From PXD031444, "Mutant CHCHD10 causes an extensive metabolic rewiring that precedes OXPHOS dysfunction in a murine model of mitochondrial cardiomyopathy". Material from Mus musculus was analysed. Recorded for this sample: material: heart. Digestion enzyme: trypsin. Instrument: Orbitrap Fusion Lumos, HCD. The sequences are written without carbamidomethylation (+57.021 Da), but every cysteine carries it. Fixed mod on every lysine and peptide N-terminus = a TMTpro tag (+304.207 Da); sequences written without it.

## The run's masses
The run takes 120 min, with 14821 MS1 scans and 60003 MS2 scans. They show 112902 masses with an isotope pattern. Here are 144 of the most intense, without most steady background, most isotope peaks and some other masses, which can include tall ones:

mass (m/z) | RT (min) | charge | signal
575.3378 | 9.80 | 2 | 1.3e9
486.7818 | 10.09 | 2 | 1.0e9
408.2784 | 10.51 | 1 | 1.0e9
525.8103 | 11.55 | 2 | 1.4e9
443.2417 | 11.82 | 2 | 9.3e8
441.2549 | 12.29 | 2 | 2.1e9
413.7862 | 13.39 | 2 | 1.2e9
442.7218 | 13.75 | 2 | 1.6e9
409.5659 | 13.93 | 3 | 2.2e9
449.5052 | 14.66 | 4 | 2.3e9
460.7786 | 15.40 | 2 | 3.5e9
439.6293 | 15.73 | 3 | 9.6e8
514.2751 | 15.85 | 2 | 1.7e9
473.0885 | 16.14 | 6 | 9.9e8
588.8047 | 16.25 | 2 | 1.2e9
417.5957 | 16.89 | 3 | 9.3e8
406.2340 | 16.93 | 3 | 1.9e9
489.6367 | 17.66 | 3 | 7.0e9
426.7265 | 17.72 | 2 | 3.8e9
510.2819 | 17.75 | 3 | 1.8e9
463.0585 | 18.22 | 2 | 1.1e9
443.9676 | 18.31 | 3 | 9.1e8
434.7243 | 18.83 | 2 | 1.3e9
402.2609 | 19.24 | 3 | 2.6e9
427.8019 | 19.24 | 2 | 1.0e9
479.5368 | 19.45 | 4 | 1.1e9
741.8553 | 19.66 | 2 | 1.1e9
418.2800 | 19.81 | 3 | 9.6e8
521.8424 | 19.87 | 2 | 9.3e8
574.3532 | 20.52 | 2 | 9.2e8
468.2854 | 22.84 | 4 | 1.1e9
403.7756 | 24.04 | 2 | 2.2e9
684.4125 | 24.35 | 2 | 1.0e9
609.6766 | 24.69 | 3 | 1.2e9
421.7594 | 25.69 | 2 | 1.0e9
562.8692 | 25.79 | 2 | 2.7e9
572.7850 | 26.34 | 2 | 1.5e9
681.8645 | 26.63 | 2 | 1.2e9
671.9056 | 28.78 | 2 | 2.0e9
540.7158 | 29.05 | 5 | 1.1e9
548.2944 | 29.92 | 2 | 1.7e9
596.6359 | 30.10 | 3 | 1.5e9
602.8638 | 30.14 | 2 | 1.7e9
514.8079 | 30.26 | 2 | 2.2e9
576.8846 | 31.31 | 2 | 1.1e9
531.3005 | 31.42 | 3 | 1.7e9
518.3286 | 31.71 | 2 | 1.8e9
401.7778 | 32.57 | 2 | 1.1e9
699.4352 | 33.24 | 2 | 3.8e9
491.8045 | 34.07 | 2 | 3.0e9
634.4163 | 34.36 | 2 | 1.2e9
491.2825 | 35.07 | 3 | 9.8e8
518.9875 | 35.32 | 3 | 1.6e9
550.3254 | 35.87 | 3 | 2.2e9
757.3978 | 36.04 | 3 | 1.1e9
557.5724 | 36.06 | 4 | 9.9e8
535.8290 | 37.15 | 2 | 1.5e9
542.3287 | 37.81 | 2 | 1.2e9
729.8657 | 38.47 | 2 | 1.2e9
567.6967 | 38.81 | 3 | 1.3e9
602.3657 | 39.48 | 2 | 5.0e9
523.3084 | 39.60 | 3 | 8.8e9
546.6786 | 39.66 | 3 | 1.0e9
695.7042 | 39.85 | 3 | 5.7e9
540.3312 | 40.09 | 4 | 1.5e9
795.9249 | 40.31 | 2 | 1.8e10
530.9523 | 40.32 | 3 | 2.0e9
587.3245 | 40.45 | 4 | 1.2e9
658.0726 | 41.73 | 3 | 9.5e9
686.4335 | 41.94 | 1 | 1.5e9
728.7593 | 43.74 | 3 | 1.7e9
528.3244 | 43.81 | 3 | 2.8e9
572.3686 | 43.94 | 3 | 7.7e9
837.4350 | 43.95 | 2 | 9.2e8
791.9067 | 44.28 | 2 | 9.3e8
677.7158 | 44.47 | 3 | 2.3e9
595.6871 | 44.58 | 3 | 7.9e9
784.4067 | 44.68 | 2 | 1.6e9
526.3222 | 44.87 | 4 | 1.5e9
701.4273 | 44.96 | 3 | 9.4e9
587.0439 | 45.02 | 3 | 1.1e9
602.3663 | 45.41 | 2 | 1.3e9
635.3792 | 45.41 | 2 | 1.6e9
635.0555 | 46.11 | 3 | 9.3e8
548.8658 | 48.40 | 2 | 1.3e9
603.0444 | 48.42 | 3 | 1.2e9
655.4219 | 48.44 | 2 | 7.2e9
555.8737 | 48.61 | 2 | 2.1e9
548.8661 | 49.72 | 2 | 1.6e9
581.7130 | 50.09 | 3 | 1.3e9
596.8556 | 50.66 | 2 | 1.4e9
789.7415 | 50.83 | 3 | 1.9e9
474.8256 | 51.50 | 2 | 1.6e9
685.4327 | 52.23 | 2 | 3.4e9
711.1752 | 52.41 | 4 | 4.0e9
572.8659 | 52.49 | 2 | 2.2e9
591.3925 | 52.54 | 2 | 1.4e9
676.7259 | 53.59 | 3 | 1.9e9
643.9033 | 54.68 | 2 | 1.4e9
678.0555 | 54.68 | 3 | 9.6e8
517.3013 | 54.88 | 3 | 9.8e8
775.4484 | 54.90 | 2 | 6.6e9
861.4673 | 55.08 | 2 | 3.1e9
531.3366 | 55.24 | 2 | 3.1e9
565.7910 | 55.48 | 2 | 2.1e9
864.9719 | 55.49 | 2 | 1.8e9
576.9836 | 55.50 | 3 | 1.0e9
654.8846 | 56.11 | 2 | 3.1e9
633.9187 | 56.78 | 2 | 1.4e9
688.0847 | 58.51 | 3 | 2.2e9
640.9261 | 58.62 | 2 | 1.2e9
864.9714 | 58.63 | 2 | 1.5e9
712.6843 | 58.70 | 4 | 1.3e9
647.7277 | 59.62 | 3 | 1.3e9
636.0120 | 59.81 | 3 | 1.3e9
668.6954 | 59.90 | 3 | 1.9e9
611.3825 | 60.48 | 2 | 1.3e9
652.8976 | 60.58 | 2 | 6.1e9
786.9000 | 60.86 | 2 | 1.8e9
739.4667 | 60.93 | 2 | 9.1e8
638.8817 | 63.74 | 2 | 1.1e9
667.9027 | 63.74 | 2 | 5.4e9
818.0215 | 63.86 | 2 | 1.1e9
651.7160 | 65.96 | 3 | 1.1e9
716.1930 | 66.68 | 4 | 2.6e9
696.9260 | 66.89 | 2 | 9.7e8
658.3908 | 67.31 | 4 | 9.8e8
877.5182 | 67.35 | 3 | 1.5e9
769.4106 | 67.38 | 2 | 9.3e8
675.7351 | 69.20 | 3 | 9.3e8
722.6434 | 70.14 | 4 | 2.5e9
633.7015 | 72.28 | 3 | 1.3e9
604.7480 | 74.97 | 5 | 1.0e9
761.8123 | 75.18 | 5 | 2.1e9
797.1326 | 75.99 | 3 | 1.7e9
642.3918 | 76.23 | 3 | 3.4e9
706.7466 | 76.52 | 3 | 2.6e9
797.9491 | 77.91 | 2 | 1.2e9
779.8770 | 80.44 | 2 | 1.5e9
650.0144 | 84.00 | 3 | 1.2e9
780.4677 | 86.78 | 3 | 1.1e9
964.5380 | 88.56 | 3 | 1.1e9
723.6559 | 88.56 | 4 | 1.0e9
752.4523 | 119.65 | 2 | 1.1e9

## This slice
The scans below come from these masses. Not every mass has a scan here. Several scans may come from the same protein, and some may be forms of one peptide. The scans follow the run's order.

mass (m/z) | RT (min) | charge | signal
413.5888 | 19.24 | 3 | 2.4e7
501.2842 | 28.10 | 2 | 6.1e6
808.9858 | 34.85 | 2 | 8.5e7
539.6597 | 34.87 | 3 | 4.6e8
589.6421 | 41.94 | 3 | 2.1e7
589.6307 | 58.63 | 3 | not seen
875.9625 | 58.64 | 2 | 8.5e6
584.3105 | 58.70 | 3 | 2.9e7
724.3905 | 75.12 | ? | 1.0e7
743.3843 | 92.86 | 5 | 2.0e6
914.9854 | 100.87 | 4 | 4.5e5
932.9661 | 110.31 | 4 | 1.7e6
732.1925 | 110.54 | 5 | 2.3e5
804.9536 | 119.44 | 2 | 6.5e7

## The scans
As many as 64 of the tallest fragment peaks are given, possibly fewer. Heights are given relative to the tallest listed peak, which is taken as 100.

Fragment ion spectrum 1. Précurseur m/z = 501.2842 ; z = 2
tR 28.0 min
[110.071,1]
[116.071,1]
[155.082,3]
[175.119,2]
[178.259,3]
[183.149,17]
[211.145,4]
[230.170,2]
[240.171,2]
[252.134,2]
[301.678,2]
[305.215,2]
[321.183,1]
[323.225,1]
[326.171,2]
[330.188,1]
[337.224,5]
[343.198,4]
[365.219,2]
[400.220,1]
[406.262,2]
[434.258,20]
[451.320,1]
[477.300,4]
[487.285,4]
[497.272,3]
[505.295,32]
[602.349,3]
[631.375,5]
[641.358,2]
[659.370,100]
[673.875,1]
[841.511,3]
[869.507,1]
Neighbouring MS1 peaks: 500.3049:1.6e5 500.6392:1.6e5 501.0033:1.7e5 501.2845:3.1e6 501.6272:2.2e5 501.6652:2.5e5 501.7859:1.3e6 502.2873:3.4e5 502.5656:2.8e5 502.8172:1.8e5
Top candidate: EAPGPIN [98%]
Protein: Myosin regulatory light chain 2, ventricular/cardiac muscle isoform (Myl2, P51667) (or a close relative)
Assigned peaks:
int(PG): 155.082
int(PI-CO): 183.149
int(PI): 211.145
int(PGP): 252.134
intact tag: 305.215
y3-NH3: 326.171
y3: 343.198
int(PGPI): 365.219
y4: 400.220
a1: 406.262
b1: 434.258
a2: 477.300
b2-H2O: 487.285
y5: 497.272
b2: 505.295
b3: 602.349
a4: 631.375
b4-H2O: 641.358
b4: 659.370
a6: 841.511
b6: 869.507

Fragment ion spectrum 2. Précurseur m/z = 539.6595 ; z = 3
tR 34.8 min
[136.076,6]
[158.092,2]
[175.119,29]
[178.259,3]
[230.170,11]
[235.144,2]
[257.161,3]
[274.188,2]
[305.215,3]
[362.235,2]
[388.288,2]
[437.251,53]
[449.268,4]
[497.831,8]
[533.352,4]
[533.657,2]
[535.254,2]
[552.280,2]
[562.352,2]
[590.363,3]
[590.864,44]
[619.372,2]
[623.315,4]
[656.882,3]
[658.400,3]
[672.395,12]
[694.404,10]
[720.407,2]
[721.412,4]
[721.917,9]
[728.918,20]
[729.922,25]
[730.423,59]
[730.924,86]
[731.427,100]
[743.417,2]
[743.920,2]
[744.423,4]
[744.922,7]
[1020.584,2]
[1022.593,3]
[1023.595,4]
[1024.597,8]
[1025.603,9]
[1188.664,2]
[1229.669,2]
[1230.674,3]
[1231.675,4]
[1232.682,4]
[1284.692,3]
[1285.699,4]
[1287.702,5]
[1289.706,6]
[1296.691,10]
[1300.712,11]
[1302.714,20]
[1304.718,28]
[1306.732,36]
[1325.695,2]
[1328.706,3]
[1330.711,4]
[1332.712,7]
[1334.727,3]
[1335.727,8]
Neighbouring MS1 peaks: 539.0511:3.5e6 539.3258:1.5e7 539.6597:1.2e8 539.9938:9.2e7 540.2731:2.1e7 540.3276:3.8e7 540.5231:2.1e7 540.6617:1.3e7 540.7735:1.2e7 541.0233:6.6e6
Top candidate: GSLKADYVR [99%]
Protein: Myosin regulatory light chain 2, ventricular/cardiac muscle isoform (Myl2, P51667)
Assigned peaks:
immonium Y: 136.076
y1-NH3: 158.092
y1: 175.119
y2-NH3: 257.161
y2: 274.188
intact tag: 305.215
b1: 362.235
y3: 437.251
b2: 449.268
b4²⁺: 497.831
b5²⁺: 533.352
p-H2O³⁺: 533.657
y4-NH3: 535.254
y4: 552.280
b3: 562.352
b6²⁺: 590.864
int(KAD): 619.372
y5: 623.315
b7²⁺: 672.395

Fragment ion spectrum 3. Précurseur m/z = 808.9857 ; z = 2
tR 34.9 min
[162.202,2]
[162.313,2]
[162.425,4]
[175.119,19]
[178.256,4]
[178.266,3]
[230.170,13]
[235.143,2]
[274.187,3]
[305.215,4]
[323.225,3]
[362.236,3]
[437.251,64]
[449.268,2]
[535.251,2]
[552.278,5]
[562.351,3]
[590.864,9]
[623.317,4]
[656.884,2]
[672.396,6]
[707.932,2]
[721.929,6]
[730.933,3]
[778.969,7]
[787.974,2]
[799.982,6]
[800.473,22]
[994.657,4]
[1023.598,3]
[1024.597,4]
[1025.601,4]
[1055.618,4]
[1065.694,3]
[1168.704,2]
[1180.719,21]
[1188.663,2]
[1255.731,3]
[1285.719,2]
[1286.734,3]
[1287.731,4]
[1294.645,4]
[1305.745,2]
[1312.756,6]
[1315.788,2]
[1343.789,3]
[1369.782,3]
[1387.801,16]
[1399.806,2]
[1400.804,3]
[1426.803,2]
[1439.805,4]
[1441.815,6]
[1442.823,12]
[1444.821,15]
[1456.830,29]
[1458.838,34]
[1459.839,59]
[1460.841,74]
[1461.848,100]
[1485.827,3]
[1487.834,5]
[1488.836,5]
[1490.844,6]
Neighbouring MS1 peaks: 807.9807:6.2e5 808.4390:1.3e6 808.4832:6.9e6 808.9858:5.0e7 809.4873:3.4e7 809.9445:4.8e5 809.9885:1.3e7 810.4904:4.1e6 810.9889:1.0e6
Same neutral mass as scan 2, at another charge and at about the same time. The peaks in common include scan 2's b3, b6²⁺, b7²⁺, y1, y2, y3, y4 and y5.
Top candidate: GSLKADYVR [99%]
Protein: Myosin regulatory light chain 2, ventricular/cardiac muscle isoform (Myl2, P51667)
Assigned peaks:
y1: 175.119
y2: 274.187
intact tag: 305.215
b1: 362.236
y3: 437.251
b2: 449.268
y4-NH3: 535.251
y4: 552.278
b3: 562.351
b6²⁺: 590.864
y5: 623.317
b7²⁺: 672.396
b8²⁺: 721.929
p-H2O²⁺: 799.982
p-NH3²⁺: 800.473
b4: 994.657
y6: 1055.618
b5: 1065.694
y7: 1168.704
b6: 1180.719
y8: 1255.731
a7: 1315.788
b7: 1343.789

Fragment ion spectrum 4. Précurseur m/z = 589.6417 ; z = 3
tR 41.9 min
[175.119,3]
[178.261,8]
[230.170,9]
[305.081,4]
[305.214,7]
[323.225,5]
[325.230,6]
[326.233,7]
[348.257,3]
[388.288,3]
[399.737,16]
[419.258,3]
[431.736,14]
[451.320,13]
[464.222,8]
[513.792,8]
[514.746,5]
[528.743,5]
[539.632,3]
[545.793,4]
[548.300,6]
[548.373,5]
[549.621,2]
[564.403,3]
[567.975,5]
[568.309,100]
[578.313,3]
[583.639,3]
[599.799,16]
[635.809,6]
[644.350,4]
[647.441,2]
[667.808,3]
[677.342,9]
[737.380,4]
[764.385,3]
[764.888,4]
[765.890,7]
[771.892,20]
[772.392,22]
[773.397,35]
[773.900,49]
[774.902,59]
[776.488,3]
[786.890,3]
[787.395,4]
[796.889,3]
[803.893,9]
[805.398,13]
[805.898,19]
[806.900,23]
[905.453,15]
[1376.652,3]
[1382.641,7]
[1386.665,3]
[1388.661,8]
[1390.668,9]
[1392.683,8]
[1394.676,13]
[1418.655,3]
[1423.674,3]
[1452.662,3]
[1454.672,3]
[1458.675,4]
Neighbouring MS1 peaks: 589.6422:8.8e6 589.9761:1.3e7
Top candidate: NEEIDEM[Oxidation]IK + a sodium ion in place of a proton (+21.982 Da) (site open) [90%]
Protein: Myosin regulatory light chain 2, ventricular/cardiac muscle isoform (Myl2, P51667)
Assigned peaks:
intact tag: 305.214
y4-CH4SO²⁺: 399.737
b1: 419.258
y4²⁺: 431.736
y1: 451.320
y6-CH4SO²⁺: 513.792
y6²⁺: 545.793
b2: 548.300
y2: 564.403
p-CH4SO³⁺: 568.309
p-H2O³⁺: 583.639
y3-CH4SO: 647.441
b3: 677.342
b4-NH3: 773.397
b5: 905.453

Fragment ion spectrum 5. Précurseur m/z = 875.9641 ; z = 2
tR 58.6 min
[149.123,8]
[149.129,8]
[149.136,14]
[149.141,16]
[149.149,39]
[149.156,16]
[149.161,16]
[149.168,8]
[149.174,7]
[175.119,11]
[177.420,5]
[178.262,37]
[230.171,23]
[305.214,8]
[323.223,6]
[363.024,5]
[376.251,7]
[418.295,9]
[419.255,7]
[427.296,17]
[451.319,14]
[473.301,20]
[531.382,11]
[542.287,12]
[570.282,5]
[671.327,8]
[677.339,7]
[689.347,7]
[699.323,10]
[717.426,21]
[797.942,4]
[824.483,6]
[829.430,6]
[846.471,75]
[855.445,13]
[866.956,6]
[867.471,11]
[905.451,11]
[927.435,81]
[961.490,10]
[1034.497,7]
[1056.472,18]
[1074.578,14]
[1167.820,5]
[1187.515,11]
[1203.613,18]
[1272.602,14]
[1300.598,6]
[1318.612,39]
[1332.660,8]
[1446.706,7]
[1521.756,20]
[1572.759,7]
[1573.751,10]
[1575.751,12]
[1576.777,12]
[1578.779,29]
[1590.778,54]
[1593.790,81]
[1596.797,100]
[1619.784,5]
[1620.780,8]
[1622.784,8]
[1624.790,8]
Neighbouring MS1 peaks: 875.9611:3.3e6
Against scan 4, this peptide measures about 15.99 Da lighter. Recurring here: scan 4's b1, b3 and y1.
Top candidate: NEEIDEMIK + a sodium ion in place of a proton (+21.982 Da) (site open) [90%]
Protein: Myosin regulatory light chain 2, ventricular/cardiac muscle isoform (Myl2, P51667)
Assigned peaks:
intact tag: 305.214
b1: 419.255
y1: 451.319
b3: 677.339
y4: 824.483
p-H2O²⁺: 866.956
b5: 927.435
y5: 961.490
b6: 1056.472
y6: 1074.578
b7: 1187.515
y7: 1203.613
a8: 1272.602
b8: 1300.598
y8: 1332.660

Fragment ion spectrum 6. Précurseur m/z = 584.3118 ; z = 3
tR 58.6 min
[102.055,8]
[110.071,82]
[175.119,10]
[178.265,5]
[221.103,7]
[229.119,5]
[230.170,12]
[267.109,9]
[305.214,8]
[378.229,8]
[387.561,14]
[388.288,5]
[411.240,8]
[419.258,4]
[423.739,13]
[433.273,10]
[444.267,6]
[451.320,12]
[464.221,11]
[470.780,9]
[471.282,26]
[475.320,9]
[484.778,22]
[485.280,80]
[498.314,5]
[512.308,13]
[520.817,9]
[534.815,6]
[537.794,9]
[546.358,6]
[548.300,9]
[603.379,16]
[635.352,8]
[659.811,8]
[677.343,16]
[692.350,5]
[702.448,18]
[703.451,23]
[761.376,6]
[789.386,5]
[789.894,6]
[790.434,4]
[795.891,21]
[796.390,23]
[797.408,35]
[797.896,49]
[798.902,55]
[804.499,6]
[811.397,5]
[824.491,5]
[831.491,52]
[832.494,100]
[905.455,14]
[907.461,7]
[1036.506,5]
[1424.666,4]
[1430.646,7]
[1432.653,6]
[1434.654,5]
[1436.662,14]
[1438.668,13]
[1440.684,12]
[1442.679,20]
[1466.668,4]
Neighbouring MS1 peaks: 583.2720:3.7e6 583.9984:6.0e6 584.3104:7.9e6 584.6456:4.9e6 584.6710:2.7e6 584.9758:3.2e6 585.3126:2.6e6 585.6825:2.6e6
Top candidate: NEEIDEMIK and a sodium ion in place of a proton (+21.982 Da), position not fixed by the fragments [40%]
Protein: Myosin regulatory light chain 2, ventricular/cardiac muscle isoform (Myl2, P51667), if the peptide is right
Assigned peaks:
immonium E: 102.055
intact tag: 305.214
b1: 419.258
y4²⁺: 423.739
y1: 451.320
y6²⁺: 537.794
b2: 548.300
b3: 677.343
b4: 790.434
b5: 905.455

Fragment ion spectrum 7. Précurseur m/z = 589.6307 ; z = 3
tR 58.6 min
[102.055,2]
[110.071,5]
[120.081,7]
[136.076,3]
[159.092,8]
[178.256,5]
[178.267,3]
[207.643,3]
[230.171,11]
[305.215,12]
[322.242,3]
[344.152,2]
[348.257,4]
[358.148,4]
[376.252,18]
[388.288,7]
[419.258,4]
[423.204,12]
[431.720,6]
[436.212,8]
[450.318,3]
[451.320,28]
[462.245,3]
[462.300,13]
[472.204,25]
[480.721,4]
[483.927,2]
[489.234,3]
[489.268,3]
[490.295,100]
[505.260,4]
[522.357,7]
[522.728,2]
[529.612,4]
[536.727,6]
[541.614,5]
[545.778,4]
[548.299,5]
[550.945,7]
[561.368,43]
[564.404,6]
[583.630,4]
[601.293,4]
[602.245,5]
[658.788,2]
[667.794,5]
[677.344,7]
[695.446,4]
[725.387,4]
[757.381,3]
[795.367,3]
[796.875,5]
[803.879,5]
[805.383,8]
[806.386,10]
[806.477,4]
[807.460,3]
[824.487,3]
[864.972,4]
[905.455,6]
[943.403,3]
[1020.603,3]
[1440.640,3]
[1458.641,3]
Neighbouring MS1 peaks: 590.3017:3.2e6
Compared with scan 5, the neutral mass is about 15.96 Da heavier. Recurring here: scan 5's b1, b3, y1 and y4. Shifted by that mass: that scan's b5 to 943.403.
Top candidate: NEEIDEMIK with a calcium ion in place of two protons (+37.947 Da) (unlocalised) [90%]
Protein: Myosin regulatory light chain 2, ventricular/cardiac muscle isoform (Myl2, P51667)
Assigned peaks:
immonium E: 102.055
intact tag: 305.215
b1: 419.258
y1: 451.320
y5-NH3²⁺: 480.721
y5²⁺: 489.234
y6²⁺: 545.778
b2: 548.299
y2: 564.404
p-H2O³⁺: 583.630
y7-H2O²⁺: 601.293
b3: 677.344
y3: 695.446
y4-H2O: 806.477
y4-NH3: 807.460
y4: 824.487
b5: 943.403

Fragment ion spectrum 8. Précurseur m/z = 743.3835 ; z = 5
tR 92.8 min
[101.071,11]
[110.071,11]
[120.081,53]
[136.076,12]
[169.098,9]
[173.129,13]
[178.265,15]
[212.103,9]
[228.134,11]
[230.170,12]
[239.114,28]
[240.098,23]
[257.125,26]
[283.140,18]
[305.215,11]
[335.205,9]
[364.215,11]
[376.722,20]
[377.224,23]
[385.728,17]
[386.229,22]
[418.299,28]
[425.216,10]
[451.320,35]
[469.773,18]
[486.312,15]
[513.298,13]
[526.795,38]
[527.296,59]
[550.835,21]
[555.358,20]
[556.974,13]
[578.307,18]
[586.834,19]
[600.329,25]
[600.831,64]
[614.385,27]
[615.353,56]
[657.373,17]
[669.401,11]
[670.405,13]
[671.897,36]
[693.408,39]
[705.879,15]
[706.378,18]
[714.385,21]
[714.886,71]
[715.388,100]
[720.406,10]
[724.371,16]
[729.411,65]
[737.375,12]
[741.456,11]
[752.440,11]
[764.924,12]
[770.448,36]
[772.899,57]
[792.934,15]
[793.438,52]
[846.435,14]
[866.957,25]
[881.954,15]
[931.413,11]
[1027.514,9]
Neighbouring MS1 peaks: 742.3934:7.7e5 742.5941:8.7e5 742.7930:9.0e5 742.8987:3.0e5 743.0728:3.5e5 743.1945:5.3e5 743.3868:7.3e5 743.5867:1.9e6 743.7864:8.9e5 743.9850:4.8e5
Top candidate: FSKEEIDQM[Oxidation]FAAFPPDVTGNLDYK, carrying a sodium ion in place of a proton (+21.982 Da) at an undetermined site [90%]
Protein: Myosin regulatory light chain 2, ventricular/cardiac muscle isoform (Myl2, P51667)
Assigned peaks:
immonium Q: 101.071
immonium F: 120.081
immonium Y: 136.076
intact tag: 305.215
y1: 451.320
y5-H2O²⁺: 469.773
b3²⁺: 486.312
b4²⁺: 550.835
y2: 614.385
b5²⁺: 615.353
b6²⁺: 671.897
b7-H2O²⁺: 720.406
y10²⁺: 724.371
y3: 729.411
y11²⁺: 772.899
b8²⁺: 793.438
y12²⁺: 846.435
b9²⁺: 866.957
y13²⁺: 881.954

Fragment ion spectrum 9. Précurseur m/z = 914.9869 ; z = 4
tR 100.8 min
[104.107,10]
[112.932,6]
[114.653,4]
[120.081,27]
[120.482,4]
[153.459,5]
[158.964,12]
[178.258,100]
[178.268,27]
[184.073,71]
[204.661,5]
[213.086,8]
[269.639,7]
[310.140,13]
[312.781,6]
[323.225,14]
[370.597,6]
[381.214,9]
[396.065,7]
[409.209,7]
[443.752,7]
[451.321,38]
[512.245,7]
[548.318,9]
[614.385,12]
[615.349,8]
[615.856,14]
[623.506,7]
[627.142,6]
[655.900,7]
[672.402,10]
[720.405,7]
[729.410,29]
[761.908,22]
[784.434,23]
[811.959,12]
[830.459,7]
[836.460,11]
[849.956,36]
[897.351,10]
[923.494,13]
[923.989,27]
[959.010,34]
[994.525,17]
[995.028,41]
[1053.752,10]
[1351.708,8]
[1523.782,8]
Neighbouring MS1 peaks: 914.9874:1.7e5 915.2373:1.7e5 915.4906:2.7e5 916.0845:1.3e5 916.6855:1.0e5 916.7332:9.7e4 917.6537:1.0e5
Top candidate: FSKEEID[Dehydrated]QMFAAFPPDVTGNLDYK [30%]
Protein: Myosin regulatory light chain 2, ventricular/cardiac muscle isoform (Myl2, P51667), if the peptide is right
Assigned peaks:
immonium F: 120.081
int(PPD): 310.140
int(PPDV): 409.209
y1: 451.321
y2: 614.385
b5²⁺: 615.349
b7²⁺: 720.405
y3: 729.410
y11²⁺: 761.908
b8²⁺: 784.434
b9²⁺: 849.956
b10²⁺: 923.494
b10²⁺ 13C: 923.989
b11²⁺: 959.010
b12²⁺: 994.525

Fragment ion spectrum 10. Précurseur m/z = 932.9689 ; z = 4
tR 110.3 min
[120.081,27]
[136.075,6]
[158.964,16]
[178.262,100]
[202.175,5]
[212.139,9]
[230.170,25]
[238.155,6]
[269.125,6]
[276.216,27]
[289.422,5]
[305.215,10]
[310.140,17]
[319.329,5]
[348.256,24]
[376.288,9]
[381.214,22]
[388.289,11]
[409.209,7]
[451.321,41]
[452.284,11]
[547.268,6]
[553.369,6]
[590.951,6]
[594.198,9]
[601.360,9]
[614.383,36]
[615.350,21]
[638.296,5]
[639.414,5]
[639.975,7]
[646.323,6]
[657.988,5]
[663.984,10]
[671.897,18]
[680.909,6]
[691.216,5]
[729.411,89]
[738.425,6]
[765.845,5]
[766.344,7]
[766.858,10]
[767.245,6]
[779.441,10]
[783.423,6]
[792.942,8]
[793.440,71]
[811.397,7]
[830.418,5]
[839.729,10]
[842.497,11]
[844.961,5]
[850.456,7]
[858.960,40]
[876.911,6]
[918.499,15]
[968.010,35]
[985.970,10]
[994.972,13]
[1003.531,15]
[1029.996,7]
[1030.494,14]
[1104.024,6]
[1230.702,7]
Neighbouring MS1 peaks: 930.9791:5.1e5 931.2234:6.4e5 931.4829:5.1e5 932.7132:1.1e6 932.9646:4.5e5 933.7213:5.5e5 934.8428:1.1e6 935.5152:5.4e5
Top candidate: FSKEEIDQM[Oxidation]FAAFPPDVTGNLDYK and a calcium ion in place of two protons (+37.947 Da), position not fixed by the fragments [40%]
Protein: Myosin regulatory light chain 2, ventricular/cardiac muscle isoform (Myl2, P51667), if the peptide is right
Assigned peaks:
immonium F: 120.081
immonium Y: 136.075
intact tag: 305.215
int(PPD): 310.140
int(PPDV): 409.209
y1: 451.321
b1: 452.284
y2: 614.383
b5²⁺: 615.350
b6²⁺: 671.897
y3: 729.411
y4: 842.497
b9-H2O²⁺: 876.911
b11-H2O²⁺: 985.970
b11²⁺: 994.972
b12²⁺: 1030.494
b13²⁺: 1104.024

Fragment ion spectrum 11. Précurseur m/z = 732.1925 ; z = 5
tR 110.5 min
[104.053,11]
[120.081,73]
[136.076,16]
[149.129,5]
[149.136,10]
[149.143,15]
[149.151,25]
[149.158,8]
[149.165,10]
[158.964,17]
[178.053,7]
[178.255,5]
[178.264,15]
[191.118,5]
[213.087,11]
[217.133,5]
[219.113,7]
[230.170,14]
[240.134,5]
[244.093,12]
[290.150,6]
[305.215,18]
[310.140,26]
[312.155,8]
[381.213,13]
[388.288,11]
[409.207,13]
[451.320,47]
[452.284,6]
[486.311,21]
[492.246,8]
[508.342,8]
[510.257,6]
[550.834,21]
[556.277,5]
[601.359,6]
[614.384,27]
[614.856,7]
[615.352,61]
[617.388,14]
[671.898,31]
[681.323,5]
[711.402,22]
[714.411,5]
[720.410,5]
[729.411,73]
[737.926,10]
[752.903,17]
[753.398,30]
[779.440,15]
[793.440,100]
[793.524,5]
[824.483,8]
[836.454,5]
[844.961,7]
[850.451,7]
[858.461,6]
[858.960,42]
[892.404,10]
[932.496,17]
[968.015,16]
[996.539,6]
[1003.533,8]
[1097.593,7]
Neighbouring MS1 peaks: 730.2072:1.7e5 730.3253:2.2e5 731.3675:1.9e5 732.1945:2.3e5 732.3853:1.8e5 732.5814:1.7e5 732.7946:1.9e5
Relative to scan 8, the neutral mass is about 55.96 Da lighter. The peaks in common include that scan's b3²⁺, b4²⁺, b5²⁺, b6²⁺, b8²⁺, y1 and y2.
Top candidate: FSKEEIDQMFAAFPPDVTGNLD[Dehydrated]YK [80%]
Protein: Myosin regulatory light chain 2, ventricular/cardiac muscle isoform (Myl2, P51667), if the peptide is right
Assigned peaks:
immonium M: 104.053
immonium F: 120.081
immonium Y: 136.076
int(FA-CO): 191.118
int(PD): 213.087
int(FA): 219.113
int(DQ): 244.093
int(FAA): 290.150
intact tag: 305.215
int(PPD): 310.140
int(PDV): 312.155
int(PPDV): 409.207
y1: 451.320
b1: 452.284
b3²⁺: 486.311
int(PPDVT): 510.257
b4²⁺: 550.834
y2: 614.384
b5²⁺: 615.352
b6²⁺: 671.898
y3: 711.402
b7-H2O²⁺: 720.410
b7²⁺: 729.411
y11²⁺: 752.903
y11²⁺ 13C: 753.398
b8²⁺: 793.440
y4: 824.483
b9-NH3²⁺: 850.451
b9²⁺: 858.960
b10²⁺: 932.496
b11²⁺: 968.015
b12²⁺: 1003.533

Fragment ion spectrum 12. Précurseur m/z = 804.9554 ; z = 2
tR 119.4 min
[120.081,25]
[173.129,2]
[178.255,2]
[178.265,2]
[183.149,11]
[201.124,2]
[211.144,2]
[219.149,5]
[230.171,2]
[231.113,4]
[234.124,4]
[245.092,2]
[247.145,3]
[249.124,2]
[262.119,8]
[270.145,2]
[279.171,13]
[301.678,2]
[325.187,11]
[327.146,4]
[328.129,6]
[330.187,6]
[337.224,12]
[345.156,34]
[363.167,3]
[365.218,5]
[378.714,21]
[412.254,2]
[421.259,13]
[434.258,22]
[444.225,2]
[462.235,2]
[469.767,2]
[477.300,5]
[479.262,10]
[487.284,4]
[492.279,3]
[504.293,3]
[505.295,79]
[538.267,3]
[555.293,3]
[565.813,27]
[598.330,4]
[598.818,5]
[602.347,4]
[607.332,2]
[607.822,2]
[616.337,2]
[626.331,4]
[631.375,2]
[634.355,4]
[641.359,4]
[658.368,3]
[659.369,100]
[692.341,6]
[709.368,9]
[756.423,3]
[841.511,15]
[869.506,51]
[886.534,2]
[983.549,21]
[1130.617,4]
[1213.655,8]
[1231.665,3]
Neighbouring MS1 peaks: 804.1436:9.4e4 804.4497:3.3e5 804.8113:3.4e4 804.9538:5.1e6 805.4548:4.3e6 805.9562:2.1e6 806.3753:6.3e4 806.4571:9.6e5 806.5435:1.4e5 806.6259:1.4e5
Compared with scan 1, this peptide measures about 607.34 Da heavier. Shared peaks include that scan's b1, b2, b3, b4 and b6.
Top candidate: EAPGPINFTVFL [99%]
Protein: Myosin regulatory light chain 2, ventricular/cardiac muscle isoform (Myl2, P51667) (or a close relative)
Assigned peaks:
immonium F: 120.081
int(TV-CO): 173.129
int(PI-CO): 183.149
int(TV): 201.124
int(PI): 211.144
int(VF-CO): 219.149
int(FT-H2O): 231.113
int(NF-CO): 234.124
int(VF): 247.145
int(FT): 249.124
int(NF): 262.119
y2: 279.171
int(PIN): 325.187
int(NFT-H2O): 345.156
int(NFT): 363.167
int(PGPI): 365.218
b1: 434.258
int(NFTV): 462.235
a2: 477.300
int(PGPIN): 479.262
b2-H2O: 487.284
b2: 505.295
b3: 602.347
int(PGPINF): 626.331
a4: 631.375
b4-H2O: 641.359
b4: 659.369
b5: 756.423
a6: 841.511
b6: 869.506
b7: 983.549
b8: 1130.617
b9-H2O: 1213.655
b9: 1231.665

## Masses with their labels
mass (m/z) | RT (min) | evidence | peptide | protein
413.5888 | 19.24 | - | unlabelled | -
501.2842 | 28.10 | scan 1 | EAPGPIN | Myl2 (or a close relative)
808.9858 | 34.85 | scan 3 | GSLKADYVR | Myl2
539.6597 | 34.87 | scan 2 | GSLKADYVR | Myl2
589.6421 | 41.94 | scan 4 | NEEIDEM[Oxidation]IK plus a sodium ion in place of a proton (+21.982 Da), site not determined | Myl2
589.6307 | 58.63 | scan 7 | NEEIDEMIK and a calcium ion in place of two protons (+37.947 Da), position not fixed by the fragments | Myl2
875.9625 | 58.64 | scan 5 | NEEIDEMIK with a sodium ion in place of a proton (+21.982 Da) (unlocalised) | Myl2
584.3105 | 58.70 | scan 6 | NEEIDEMIK plus a sodium ion in place of a proton (+21.982 Da), site not determined (only a guess) | Myl2, if the peptide is right
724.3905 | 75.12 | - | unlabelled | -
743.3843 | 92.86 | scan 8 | FSKEEIDQM[Oxidation]FAAFPPDVTGNLDYK with a sodium ion in place of a proton (+21.982 Da); the site is not settled | Myl2
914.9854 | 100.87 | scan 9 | FSKEEID[Dehydrated]QMFAAFPPDVTGNLDYK (only a guess) | Myl2, if the peptide is right
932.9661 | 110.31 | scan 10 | FSKEEIDQM[Oxidation]FAAFPPDVTGNLDYK, carrying a calcium ion in place of two protons (+37.947 Da) at an undetermined site (only a guess) | Myl2, if the peptide is right
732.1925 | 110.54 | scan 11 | FSKEEIDQMFAAFPPDVTGNLD[Dehydrated]YK (uncertain) | Myl2, if the peptide is right
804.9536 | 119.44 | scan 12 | EAPGPINFTVFL | Myl2 (or a close relative)

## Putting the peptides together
- Scans 1, 2, 3, 4, 5, 7, 8 and 12: 5 peptides of Myosin regulatory light chain 2, ventricular/cardiac muscle isoform (Myl2, P51667). These scans cover residues 63-83, 112-120 and 130-153 of its 166 residues. 2 of the peptides could also come from a close relative. Scans 6, 9, 10 and 11 may belong here too.